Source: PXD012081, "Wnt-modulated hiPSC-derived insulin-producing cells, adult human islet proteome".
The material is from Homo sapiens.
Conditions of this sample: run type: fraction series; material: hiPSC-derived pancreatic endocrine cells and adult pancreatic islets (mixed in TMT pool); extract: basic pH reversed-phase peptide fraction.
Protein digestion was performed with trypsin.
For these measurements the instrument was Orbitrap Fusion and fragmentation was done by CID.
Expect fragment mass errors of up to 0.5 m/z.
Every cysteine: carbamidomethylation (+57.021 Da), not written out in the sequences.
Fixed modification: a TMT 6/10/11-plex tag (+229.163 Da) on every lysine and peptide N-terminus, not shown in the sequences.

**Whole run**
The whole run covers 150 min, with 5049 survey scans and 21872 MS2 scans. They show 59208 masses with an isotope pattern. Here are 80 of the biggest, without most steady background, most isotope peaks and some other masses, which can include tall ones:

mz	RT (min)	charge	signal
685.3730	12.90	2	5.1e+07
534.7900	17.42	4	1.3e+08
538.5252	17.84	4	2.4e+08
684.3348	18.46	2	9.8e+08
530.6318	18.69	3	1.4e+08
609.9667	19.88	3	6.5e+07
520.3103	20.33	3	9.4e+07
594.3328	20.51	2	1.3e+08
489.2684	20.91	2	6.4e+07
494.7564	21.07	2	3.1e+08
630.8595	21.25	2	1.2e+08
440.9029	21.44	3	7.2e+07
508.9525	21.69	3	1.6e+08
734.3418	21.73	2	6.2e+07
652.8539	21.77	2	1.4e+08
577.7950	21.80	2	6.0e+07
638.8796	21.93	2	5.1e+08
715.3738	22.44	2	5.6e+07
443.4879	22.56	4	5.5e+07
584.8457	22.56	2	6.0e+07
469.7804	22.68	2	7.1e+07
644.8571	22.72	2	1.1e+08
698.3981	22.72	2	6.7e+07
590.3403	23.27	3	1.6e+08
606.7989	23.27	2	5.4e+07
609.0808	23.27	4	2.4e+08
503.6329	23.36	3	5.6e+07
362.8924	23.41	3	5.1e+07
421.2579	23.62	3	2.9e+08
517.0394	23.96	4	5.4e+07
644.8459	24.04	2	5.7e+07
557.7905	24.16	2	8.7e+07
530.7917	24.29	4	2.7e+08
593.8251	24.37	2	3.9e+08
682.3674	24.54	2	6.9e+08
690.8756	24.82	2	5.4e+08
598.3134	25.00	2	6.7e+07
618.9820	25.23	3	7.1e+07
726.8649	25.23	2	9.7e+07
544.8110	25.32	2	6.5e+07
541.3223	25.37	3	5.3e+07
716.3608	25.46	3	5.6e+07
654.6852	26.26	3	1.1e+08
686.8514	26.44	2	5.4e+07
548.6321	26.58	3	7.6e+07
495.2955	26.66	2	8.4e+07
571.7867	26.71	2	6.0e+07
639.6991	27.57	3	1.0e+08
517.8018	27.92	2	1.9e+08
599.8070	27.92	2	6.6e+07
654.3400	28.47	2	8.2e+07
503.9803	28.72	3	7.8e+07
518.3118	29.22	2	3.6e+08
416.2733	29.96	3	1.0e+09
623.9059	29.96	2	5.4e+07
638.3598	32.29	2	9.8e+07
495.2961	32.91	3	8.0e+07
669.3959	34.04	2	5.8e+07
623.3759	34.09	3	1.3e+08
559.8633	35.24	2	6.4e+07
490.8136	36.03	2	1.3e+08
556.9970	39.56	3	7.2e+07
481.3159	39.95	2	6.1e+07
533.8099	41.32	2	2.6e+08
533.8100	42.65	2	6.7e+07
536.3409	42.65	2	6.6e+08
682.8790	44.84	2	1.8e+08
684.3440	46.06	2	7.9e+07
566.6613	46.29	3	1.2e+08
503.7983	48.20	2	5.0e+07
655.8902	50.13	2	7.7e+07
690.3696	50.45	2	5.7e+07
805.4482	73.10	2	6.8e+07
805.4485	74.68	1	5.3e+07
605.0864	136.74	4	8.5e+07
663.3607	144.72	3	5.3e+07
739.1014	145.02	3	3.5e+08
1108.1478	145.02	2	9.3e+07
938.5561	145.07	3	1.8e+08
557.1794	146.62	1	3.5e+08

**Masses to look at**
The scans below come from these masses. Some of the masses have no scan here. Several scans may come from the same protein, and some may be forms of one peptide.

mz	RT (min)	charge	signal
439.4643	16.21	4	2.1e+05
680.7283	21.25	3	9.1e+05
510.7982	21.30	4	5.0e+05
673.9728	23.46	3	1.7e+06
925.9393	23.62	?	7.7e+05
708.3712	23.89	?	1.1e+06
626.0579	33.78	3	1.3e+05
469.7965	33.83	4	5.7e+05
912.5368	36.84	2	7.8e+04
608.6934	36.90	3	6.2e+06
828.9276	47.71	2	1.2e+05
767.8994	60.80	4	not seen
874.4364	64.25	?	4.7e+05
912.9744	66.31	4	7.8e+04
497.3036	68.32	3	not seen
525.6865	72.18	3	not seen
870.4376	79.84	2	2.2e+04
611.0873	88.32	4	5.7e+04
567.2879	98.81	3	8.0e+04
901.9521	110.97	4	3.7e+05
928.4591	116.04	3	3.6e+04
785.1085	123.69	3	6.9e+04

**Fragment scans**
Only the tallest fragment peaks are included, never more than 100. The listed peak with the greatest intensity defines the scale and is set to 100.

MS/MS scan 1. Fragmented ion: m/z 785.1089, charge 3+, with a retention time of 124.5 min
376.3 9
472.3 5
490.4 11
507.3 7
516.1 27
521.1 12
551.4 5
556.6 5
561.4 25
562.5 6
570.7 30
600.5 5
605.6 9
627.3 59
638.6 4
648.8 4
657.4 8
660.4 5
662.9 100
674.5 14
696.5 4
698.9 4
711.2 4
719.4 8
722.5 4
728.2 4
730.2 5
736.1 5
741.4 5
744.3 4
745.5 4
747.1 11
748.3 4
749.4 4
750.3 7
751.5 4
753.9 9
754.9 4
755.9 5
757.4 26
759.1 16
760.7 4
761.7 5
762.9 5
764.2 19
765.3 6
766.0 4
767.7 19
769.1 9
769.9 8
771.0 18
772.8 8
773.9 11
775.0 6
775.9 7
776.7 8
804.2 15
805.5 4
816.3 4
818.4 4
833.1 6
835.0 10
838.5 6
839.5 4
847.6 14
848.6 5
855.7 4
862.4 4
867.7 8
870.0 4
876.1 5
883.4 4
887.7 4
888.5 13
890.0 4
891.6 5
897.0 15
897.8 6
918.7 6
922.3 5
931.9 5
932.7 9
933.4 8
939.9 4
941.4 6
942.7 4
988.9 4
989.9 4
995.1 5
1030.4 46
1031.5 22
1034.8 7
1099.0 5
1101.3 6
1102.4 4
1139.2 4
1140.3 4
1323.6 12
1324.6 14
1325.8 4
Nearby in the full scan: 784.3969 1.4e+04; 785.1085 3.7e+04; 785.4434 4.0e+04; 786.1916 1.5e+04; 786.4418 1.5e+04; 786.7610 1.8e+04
Explained peaks: 376.3 y1; 490.4 y2; 747.1 y5; 933.4 y7; 1030.4 y8; 657.4 y11^2; 570.7 b7^2; 627.3 b8^2; 1323.6 b9; 847.6 b13^2; 897.0 b14^2; 932.7 b15^2; 764.2 a4; 516.1 y8^2 or b2-NH3; 561.4 y3 or b7-H2O^2; 804.2 y6 or b12^2; 748.3 y5 13C; 1031.5 y8 13C
Proposed peptide: RFMQTFVLAPEGSVANK - high

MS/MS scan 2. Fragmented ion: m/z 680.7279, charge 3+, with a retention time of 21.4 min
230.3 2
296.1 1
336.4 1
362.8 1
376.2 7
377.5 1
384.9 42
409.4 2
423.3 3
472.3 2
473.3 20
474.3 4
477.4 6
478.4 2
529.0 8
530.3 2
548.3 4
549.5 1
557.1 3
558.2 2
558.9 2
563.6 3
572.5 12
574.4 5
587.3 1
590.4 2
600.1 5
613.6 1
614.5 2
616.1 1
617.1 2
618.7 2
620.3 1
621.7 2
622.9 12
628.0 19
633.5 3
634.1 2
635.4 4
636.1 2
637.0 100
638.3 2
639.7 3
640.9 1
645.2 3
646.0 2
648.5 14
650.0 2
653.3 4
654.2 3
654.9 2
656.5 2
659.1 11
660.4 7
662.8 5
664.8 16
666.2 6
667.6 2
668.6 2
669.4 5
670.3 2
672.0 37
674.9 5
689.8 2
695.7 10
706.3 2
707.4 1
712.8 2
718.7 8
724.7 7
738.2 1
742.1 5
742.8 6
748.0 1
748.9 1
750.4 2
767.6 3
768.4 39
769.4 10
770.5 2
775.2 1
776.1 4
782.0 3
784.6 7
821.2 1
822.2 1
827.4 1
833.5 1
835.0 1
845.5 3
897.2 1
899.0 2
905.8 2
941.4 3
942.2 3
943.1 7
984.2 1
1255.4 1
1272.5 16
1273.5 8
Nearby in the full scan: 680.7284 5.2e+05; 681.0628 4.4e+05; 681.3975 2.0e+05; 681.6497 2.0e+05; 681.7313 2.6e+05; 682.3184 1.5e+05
Explained peaks: 376.2 y1; 473.3 y2; 574.4 y3; 768.4 y5; 384.9 y5^2; 845.5 b4; 423.3 b4^2; 529.0 b6^2; 572.5 b7^2; 1272.5 b8; 637.0 b8^2; 784.6 b11^2; 653.3 y4-H2O; 628.0 b8-H2O^2; 474.3 y2 13C; 769.4 y5 13C; 1273.5 b8 13C
Proposed peptide: KGNSPNSEPPTPK - high

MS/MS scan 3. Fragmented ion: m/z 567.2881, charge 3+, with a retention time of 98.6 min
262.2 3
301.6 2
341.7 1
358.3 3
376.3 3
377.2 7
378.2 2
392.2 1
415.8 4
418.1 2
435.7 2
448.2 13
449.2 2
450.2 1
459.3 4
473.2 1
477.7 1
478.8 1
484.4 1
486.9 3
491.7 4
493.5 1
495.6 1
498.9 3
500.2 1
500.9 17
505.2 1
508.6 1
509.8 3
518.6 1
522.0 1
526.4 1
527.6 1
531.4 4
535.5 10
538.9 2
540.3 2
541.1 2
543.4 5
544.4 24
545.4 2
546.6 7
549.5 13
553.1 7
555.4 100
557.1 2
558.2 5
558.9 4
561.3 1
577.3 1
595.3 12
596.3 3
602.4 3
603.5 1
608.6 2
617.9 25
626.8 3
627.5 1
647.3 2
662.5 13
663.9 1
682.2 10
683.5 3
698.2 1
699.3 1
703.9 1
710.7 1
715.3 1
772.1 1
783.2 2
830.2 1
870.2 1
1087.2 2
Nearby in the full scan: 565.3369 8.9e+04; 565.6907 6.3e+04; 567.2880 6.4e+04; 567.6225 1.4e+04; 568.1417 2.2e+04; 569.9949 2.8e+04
Explained peaks: 262.2 y2; 448.2 y4; 595.3 y5; 682.2 y6; 783.2 y7; 549.5 y10^2; 602.4 b3; 459.3 b6^2; 509.8 b7^2; 626.8 b9^2; 500.9 b7-H2O^2; 544.4 b8-H2O^2; 617.9 b9-H2O^2; 662.5 y12^2 or b10^2; 449.2 y4 13C; 596.3 y5 13C; 603.5 b3 13C
Proposed peptide: FPQLDSTSFAN[Deamidated]SR - fairly high

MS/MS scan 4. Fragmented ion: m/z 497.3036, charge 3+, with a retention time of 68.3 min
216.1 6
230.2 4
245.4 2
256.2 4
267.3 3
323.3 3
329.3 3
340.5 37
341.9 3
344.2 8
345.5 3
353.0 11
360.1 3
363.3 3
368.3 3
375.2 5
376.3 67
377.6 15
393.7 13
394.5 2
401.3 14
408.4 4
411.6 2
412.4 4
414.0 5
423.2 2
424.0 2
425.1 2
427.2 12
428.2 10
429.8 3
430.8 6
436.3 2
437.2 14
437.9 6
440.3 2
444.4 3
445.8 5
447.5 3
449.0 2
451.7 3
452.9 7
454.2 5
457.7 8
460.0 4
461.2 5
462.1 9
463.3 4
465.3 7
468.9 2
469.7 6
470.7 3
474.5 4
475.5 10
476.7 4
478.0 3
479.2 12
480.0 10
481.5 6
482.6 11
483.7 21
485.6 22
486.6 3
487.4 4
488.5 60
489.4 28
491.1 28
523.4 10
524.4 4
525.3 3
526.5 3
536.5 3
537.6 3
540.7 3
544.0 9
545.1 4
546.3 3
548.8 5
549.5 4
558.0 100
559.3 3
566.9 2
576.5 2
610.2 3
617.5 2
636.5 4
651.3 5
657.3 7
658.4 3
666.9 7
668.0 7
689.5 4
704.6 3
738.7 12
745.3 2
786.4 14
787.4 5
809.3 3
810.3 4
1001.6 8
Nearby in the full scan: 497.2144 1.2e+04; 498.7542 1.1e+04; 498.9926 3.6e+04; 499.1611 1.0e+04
Explained peaks: 376.3 y1; 489.4 y2; 617.5 y3; 353.0 y4^2; 344.2 b1; 786.4 b5; 393.7 b5^2; 437.2 b6^2; 1001.6 b7; 558.0 b8^2; 787.4 b5 13C
Proposed peptide: NLSLESQIK - high

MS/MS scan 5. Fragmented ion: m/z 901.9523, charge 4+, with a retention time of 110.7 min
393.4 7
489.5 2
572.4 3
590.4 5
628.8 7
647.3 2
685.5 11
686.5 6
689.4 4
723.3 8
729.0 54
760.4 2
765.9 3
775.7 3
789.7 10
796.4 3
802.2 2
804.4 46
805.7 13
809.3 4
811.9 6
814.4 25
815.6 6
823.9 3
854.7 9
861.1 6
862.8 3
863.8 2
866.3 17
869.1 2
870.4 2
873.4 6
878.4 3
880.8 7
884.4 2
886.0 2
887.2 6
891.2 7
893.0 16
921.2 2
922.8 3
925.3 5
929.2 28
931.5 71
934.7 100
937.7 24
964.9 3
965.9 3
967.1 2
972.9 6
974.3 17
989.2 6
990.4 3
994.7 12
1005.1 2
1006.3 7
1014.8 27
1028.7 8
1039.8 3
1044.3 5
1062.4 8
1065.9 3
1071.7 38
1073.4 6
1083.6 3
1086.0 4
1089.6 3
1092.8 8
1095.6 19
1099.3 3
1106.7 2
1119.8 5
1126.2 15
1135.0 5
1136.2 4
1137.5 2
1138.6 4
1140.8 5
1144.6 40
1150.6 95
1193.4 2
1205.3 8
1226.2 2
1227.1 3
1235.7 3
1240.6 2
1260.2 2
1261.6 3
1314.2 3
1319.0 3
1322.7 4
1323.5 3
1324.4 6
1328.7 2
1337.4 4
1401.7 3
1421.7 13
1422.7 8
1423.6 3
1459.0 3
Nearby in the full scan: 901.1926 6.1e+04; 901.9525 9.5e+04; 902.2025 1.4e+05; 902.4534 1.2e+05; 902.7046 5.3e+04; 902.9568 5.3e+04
Explained peaks: 685.5 y5; 814.4 y6; 866.3 y12^2; 1014.8 y15^2; 1092.8 y16^2; 729.0 y16^3; 934.7 y23^3; 590.4 b4; 689.4 b5; 804.4 b6; 1421.7 b13; 789.7 b14^2; 937.7 b17^2; 994.7 b18^2; 854.7 b21^3; 893.0 b22^3; 931.5 b23^3; 974.3 b24^3; 1071.7 b26^3; 1095.6 b27^3; 1144.6 b28^3; 796.4 y6-H2O; 929.2 b17-H2O^2 or y7; 686.5 y5 13C; 815.6 y6 13C; 1422.7 b13 13C
Proposed peptide: GTTTVDGAGFGIDRPAELSKEDDEYEAFR - high

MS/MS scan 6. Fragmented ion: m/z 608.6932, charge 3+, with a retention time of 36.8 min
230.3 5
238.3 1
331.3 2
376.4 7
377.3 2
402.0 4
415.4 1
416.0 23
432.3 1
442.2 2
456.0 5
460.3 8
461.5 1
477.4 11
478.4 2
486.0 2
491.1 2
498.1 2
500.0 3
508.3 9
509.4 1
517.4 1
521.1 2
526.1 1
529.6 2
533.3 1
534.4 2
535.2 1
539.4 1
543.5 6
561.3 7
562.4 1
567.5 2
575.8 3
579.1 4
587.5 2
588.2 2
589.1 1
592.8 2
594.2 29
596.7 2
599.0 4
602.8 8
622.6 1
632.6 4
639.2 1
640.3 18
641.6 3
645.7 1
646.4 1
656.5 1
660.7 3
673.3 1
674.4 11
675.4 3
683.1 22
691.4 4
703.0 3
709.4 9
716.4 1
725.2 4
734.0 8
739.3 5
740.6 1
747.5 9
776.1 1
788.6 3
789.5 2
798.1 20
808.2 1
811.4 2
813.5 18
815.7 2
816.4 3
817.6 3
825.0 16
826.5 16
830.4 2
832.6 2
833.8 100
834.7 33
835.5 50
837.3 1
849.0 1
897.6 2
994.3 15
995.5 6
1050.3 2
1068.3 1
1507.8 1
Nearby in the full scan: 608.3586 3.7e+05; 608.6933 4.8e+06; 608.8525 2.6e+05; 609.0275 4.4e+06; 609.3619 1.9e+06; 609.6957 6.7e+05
Explained peaks: 376.4 y1; 477.4 y2; 640.3 y3; 826.5 y5; 897.6 y6; 575.8 y8^2; 632.6 y9^2; 683.1 y10^2; 747.5 y11^2; 561.3 b3; 500.0 b7^2; 543.5 b8^2; 592.8 b9^2; 725.2 b11^2; 813.5 b5-NH3; 416.0 b5^2 or y9-H2O^3; 674.4 b4 or b10^2; 602.8 parent-H2O^3; 377.3 y1 13C; 478.4 y2 13C; 562.4 b3 13C
Proposed peptide: TETIRPASVYTK - high

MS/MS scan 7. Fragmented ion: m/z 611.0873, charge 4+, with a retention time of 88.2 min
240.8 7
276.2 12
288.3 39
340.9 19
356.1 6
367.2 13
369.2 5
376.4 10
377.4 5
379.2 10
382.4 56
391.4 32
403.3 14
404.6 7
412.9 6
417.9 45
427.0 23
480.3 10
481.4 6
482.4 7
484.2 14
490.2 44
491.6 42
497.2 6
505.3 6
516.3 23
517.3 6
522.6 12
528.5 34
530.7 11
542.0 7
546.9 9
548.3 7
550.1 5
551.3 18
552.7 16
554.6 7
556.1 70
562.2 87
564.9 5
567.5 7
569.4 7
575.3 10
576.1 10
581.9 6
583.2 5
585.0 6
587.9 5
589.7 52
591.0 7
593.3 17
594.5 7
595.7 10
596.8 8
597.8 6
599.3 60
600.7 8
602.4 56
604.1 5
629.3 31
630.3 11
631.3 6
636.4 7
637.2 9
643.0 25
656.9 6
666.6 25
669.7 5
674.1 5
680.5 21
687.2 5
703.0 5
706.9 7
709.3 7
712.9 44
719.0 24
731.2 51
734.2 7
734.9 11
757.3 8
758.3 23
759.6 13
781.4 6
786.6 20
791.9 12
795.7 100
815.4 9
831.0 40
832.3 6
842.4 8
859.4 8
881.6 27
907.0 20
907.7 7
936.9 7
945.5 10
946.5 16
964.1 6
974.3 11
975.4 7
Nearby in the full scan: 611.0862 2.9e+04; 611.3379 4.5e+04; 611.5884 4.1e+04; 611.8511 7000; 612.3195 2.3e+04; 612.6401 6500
Explained peaks: 288.3 y2; 403.3 y3; 516.3 y4; 629.3 y5; 758.3 y6; 859.4 y7; 666.6 y9^2; 731.2 y10^2; 795.7 y11^2; 831.0 y12^2; 881.6 y13^2; 946.5 y14^2; 367.2 b1; 480.3 b2; 551.3 b3; 276.2 b3^2; 680.5 b4; 340.9 b4^2; 781.4 b5; 391.4 b5^2; 427.0 b6^2; 491.6 b7^2; 556.1 b8^2; 734.9 b9^2; 490.2 b9^3; 791.9 b10^2; 528.5 b10^3; 562.2 b11^3; 907.0 b12^2; 719.0 b15^3; 546.9 b8-H2O^2; 517.3 y4 13C; 630.3 y5 13C
Proposed peptide: HLAETAEEKDTELLDLR - high

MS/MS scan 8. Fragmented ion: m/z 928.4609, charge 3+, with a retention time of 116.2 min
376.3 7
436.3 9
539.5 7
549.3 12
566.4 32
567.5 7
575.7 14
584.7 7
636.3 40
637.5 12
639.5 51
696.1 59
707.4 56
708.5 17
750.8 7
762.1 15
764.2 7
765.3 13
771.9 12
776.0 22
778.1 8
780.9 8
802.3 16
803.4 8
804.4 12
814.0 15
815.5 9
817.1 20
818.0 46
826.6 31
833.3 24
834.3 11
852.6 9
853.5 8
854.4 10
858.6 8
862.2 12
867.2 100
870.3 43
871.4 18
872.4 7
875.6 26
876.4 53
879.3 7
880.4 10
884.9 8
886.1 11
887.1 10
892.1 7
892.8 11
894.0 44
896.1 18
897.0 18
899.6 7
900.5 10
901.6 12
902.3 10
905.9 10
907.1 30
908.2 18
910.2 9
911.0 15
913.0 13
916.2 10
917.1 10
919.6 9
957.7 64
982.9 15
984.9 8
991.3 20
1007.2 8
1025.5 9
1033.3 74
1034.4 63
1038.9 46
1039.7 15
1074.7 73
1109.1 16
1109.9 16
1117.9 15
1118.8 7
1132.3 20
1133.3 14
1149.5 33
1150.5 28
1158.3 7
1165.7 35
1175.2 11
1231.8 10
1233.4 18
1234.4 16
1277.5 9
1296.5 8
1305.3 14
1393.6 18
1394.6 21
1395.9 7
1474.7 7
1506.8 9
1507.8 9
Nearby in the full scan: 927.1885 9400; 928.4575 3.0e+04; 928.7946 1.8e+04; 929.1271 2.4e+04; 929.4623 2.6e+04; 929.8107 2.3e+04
Explained peaks: 436.3 y3; 549.3 y4; 636.3 y5; 707.4 y6; 870.3 y7; 1033.3 y8; 1393.6 y11; 1506.8 y12; 818.0 y13^2; 566.4 b3; 764.2 b5; 1149.5 b9; 1277.5 b10; 639.5 b10^2; 696.1 b11^2; 776.0 b12^2; 826.6 b13^2; 957.7 b15^2; 1038.9 b16^2; 1074.7 b17^2; 1117.9 b18^2; 1231.8 b20^2; 1305.3 b21^2; 1165.7 b19-H2O^2; 567.5 b3 13C; 637.5 y5 13C; 708.5 y6 13C; 871.4 y7 13C; 1150.5 b9 13C; 1507.8 y12 13C
Proposed peptide: HAQPTCPGAQLCTVYYASLNFR - high

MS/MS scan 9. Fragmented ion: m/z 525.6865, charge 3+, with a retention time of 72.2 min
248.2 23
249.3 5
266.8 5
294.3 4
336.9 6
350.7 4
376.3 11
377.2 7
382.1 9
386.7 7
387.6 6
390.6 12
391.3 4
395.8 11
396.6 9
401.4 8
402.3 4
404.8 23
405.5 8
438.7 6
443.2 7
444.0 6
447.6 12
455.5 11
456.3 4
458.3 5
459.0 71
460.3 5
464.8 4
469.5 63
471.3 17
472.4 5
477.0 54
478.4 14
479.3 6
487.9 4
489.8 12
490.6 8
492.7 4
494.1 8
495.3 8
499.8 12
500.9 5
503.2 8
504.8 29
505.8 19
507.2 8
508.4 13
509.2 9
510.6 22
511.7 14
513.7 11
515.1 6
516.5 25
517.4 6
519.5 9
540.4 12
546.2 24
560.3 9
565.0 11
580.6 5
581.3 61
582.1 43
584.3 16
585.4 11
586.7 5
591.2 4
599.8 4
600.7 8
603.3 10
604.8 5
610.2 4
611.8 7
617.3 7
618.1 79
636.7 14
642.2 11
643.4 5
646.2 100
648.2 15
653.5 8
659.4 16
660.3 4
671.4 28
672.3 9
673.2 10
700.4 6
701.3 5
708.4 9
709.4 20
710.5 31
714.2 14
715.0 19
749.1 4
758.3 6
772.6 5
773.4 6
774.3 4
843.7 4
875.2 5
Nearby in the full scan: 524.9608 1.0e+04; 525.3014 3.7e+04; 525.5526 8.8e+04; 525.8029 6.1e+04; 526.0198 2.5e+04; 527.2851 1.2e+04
Explained peaks: 376.3 y1; 560.3 y3; 659.4 y4; 700.4 b2; 459.0 b4^2; 508.4 b5^2; 565.0 b6^2; 600.7 b7^2; 660.3 y4 13C
Proposed peptide: KITDVLAK - fairly high

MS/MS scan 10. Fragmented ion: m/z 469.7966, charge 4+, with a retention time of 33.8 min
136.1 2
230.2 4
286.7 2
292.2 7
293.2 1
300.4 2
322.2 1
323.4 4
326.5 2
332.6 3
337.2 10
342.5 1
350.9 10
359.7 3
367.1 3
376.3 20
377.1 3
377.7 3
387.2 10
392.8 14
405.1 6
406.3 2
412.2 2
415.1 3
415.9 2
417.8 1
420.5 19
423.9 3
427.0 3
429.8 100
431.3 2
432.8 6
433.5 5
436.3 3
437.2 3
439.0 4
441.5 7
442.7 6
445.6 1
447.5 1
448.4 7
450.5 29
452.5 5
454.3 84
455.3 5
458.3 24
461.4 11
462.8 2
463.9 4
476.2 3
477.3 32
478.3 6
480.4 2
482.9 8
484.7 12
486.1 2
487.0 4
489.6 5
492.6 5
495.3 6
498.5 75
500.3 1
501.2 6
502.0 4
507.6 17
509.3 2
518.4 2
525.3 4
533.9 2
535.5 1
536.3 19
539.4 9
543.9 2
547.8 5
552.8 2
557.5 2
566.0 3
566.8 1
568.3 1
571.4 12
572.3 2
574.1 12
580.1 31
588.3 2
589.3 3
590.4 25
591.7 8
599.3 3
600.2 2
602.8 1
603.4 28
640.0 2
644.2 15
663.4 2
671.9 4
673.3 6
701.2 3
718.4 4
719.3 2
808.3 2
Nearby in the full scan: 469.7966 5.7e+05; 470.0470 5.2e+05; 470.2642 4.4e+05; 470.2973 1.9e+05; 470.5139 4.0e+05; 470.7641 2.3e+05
Explained peaks: 376.3 y1; 477.3 y2; 590.4 y3; 718.4 y4; 350.9 b2^2; 498.5 b5^2; 580.1 b6^2; 644.2 b7^2; 387.2 b6^3 or y8-H2O^3; 429.8 b4^2 or b7^3; 377.1 y1 13C; 478.3 y2 13C; 719.3 y4 13C
Proposed peptide: KLGTHYQITK - high

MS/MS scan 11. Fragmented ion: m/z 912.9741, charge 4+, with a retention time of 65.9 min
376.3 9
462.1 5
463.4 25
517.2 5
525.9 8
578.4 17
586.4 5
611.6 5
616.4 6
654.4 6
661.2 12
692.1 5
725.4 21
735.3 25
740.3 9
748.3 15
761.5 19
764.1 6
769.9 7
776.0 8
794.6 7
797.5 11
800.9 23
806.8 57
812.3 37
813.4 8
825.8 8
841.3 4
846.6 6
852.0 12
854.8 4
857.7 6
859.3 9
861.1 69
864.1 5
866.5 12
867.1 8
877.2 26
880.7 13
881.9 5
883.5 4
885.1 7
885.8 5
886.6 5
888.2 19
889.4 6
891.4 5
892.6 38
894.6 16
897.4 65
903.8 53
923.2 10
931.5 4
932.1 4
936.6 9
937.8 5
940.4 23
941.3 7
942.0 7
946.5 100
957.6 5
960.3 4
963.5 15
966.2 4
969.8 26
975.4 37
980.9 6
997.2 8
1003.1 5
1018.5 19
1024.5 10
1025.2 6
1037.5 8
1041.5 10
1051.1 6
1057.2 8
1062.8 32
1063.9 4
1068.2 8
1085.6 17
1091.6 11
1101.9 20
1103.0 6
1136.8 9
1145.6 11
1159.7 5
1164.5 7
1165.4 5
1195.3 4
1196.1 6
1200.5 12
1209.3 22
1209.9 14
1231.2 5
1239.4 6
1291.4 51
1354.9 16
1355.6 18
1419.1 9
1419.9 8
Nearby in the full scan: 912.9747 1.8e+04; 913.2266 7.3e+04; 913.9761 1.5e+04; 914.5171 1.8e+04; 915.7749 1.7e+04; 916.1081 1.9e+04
Explained peaks: 376.3 y1; 463.4 y2; 578.4 y3; 725.4 y4; 812.3 y5; 940.4 y6; 517.2 b3; 761.5 b5; 852.0 b9^2; 1037.5 b12^2; 735.3 b13^3; 1145.6 b14^2; 1209.9 b15^2; 806.8 b15^3; 1291.4 b16^2; 861.1 b16^3; 1355.6 b17^2; 903.8 b17^3; 946.5 b18^3; 1136.8 b14-H2O^2; 813.4 y5 13C; 941.3 y6 13C
Proposed peptide: TGEEDKKINEELESQYQQSM[Oxidation]DSK - high

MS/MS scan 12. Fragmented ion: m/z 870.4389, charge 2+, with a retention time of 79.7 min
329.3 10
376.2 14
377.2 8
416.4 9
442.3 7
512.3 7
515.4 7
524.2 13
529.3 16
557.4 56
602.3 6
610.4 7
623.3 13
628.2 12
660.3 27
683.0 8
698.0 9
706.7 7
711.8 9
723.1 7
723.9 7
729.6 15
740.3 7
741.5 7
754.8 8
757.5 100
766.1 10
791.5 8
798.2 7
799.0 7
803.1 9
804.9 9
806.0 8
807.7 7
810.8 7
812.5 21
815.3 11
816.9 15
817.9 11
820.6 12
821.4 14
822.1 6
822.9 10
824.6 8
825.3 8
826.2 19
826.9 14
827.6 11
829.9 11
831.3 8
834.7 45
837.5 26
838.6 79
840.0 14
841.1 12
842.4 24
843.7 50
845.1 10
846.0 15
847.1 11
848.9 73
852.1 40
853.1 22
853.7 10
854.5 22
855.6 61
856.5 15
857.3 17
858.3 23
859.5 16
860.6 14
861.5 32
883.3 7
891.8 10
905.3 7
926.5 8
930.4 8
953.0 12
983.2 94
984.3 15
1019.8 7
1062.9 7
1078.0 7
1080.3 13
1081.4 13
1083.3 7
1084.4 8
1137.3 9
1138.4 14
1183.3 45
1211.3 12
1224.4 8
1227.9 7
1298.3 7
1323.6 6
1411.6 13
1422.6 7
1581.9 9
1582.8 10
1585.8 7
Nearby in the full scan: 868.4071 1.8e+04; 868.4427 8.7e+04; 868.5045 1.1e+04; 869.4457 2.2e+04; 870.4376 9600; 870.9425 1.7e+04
Explained peaks: 529.3 y4; 660.3 y5; 1411.6 y12; 329.3 b1; 442.3 b2; 557.4 b3; 757.5 b5; 854.5 b6; 512.3 y4-NH3; 610.4 b4-H2O; 861.5 parent-H2O^2
Proposed peptide: VLDAEPPEMPPCR - high

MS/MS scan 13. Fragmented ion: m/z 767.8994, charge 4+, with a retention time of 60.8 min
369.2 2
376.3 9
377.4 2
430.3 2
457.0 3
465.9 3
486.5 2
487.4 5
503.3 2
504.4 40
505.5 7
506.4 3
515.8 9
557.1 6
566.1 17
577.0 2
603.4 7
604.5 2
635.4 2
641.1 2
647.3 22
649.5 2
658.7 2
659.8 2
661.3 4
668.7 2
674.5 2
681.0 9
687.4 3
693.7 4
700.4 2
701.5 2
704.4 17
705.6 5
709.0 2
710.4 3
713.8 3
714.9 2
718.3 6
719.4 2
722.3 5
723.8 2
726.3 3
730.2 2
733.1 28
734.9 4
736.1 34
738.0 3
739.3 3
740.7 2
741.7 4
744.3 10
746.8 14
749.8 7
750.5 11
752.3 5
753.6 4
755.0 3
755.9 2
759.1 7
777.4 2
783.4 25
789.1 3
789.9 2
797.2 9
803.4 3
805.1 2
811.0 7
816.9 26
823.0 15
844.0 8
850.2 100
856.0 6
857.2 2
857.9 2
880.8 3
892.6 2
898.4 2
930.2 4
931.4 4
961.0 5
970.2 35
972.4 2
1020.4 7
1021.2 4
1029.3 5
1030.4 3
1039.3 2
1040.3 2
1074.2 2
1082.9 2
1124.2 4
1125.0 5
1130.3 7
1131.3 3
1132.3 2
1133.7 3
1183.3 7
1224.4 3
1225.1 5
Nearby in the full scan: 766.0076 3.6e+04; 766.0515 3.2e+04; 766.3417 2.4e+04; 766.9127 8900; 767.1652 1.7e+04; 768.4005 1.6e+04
Explained peaks: 376.3 y1; 504.4 y2; 603.4 y3; 704.4 y4; 803.4 y5; 970.2 y16^2; 661.3 b4; 744.3 b5-H2O; 377.4 y1 13C; 505.5 y2 13C; 604.5 y3 13C; 705.6 y4 13C
Proposed peptide: DSTQTPAVTPQSQPATTDSTVTVQK with a sodium ion in place of a proton (+21.982 Da); the site is not settled - fairly high

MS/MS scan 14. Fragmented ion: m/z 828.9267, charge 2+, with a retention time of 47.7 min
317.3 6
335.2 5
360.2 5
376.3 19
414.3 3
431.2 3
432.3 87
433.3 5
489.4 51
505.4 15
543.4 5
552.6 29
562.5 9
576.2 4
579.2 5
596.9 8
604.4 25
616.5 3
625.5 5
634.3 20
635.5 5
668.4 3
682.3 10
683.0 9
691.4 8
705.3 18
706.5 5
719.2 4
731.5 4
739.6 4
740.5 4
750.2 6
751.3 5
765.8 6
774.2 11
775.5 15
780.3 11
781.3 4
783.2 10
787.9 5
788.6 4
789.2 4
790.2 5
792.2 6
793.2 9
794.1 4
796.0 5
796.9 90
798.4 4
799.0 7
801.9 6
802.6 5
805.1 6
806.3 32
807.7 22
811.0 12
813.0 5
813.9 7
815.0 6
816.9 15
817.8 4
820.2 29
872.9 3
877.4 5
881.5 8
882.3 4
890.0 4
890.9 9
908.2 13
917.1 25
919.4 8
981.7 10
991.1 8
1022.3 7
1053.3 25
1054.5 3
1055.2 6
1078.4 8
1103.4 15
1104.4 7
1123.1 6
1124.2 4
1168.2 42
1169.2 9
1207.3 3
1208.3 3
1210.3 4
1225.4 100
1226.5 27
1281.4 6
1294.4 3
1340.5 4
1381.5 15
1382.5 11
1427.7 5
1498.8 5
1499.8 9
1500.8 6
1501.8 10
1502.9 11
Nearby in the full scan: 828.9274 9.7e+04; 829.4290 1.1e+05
Explained peaks: 376.3 y1; 489.4 y2; 604.4 y3; 877.4 y6; 1078.4 y8; 1225.4 y9; 1340.5 y10; 317.3 b1; 432.3 b2; 579.2 b3; 780.3 b5; 1053.3 b8; 414.3 b2-H2O; 820.2 parent-H2O^2; 433.3 b2 13C; 781.3 b5 13C; 1226.5 y9 13C
Proposed peptide: SN[Deamidated]FSNSADDIK - fairly high

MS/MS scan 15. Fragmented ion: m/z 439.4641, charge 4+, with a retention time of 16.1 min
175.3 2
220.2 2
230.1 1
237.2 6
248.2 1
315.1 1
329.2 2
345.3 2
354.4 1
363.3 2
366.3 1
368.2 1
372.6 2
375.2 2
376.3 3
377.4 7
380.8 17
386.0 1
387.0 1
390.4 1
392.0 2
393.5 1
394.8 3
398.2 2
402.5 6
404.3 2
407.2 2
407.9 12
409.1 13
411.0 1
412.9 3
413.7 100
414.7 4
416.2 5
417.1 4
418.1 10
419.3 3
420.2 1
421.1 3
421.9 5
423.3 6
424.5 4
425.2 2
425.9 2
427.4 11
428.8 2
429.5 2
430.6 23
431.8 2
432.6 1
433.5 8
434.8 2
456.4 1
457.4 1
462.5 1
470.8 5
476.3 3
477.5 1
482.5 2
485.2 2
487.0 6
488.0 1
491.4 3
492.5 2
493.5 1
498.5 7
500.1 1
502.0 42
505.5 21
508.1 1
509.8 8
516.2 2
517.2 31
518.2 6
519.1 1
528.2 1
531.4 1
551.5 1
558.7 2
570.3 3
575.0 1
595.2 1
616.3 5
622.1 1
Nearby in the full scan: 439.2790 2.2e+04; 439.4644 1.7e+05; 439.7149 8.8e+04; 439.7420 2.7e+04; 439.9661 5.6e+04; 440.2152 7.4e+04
Explained peaks: 409.1 y7^2; 502.0 y8^2; 570.3 y9^2; 413.7 y10^3; 345.3 b1; 517.2 b3; 616.3 b4; 518.2 b3 13C
Proposed peptide: N[Deamidated]GDVHWGNCRPGR - high

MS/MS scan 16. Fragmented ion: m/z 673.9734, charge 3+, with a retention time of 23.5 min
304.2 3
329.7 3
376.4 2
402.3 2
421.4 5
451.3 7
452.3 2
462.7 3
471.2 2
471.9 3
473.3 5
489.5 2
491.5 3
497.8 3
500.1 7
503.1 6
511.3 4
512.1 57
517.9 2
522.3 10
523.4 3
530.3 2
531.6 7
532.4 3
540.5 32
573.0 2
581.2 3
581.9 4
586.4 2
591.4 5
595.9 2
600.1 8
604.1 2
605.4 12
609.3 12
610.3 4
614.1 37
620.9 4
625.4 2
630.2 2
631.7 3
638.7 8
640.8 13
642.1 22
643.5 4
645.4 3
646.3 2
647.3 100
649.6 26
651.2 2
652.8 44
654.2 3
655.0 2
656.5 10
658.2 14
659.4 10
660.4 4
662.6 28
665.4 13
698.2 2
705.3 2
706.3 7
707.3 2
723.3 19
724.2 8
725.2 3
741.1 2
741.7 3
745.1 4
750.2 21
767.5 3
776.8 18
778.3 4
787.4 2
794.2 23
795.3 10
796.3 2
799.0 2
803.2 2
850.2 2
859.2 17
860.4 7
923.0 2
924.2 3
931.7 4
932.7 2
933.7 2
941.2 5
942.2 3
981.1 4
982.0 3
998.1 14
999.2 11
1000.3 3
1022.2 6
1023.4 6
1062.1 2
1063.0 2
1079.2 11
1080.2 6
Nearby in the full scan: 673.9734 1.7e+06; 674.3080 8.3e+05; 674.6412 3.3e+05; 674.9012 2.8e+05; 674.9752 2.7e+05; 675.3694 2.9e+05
Explained peaks: 522.3 y4; 609.3 y5; 723.3 y6; 794.2 y7; 941.2 y8; 998.1 y9; 581.2 y10^2; 638.7 y11^2; 530.3 b4; 658.2 b5; 745.1 b6; 1079.2 b9; 540.5 b9^2; 614.1 b10^2; 649.6 b11^2; 750.2 b13^2; 512.1 b8^2 or b4-H2O; 859.2 b7 or b15^2; 523.4 y4 13C; 610.3 y5 13C; 724.2 y6 13C; 795.3 y7 13C; 942.2 y8 13C; 999.2 y9 13C; 1080.2 b9 13C
Proposed peptide: GN[Deamidated]AGQSNYGFANSAM[Oxidation]ER - fairly high

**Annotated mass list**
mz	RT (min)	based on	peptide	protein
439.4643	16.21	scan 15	N[Deamidated]GDVHWGNCRPGR	CXorf38
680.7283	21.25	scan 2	KGNSPNSEPPTPK	PRRC2A
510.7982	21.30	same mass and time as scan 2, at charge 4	KGNSPNSEPPTPK	PRRC2A
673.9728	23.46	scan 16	GN[Deamidated]AGQSNYGFANSAM[Oxidation]ER	FASN
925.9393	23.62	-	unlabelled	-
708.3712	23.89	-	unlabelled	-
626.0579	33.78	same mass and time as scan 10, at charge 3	KLGTHYQITK	POGLUT1
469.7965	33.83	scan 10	KLGTHYQITK	POGLUT1
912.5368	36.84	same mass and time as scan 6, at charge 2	TETIRPASVYTK	CPT2
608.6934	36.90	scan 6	TETIRPASVYTK	CPT2
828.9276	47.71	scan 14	SN[Deamidated]FSNSADDIK	CBX5
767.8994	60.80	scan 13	DSTQTPAVTPQSQPATTDSTVTVQK and a sodium ion in place of a proton (+21.982 Da), position not fixed by the fragments	CPT2
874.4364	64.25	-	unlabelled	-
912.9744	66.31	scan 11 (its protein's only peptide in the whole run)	TGEEDKKINEELESQYQQSM[Oxidation]DSK	SMAP (rests on one peptide)
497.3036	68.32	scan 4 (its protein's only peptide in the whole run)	NLSLESQIK	OBI1 (rests on one peptide)
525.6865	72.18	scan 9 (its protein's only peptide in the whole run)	KITDVLAK	CMSS1 (rests on one peptide)
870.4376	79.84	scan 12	VLDAEPPEMPPCR	NAV1
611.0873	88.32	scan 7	HLAETAEEKDTELLDLR	NAV1
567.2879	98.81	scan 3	FPQLDSTSFAN[Deamidated]SR	FASN
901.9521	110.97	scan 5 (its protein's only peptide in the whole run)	GTTTVDGAGFGIDRPAELSKEDDEYEAFR	SUGP1 (rests on one peptide)
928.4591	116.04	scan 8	HAQPTCPGAQLCTVYYASLNFR	FASN
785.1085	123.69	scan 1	RFMQTFVLAPEGSVANK	G3BP1

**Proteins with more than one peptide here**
- Scans 3, 8 and 16: 3 peptides of Fatty acid synthase (FASN, P49327). These scans cover residues 1553-1574, 1712-1724 and 2027-2043 of its 2511 residues.
- Scans 6 and 13: 2 peptides of Carnitine O-palmitoyltransferase 2, mitochondrial (CPT2, P23786). These scans cover residues 390-414 and 499-510 of its 658 residues.
- Scans 7 and 12: 2 peptides of Neuron navigator 1 (NAV1, Q8NEY1). These scans cover residues 1127-1143 and 1497-1509 of its 1877 residues.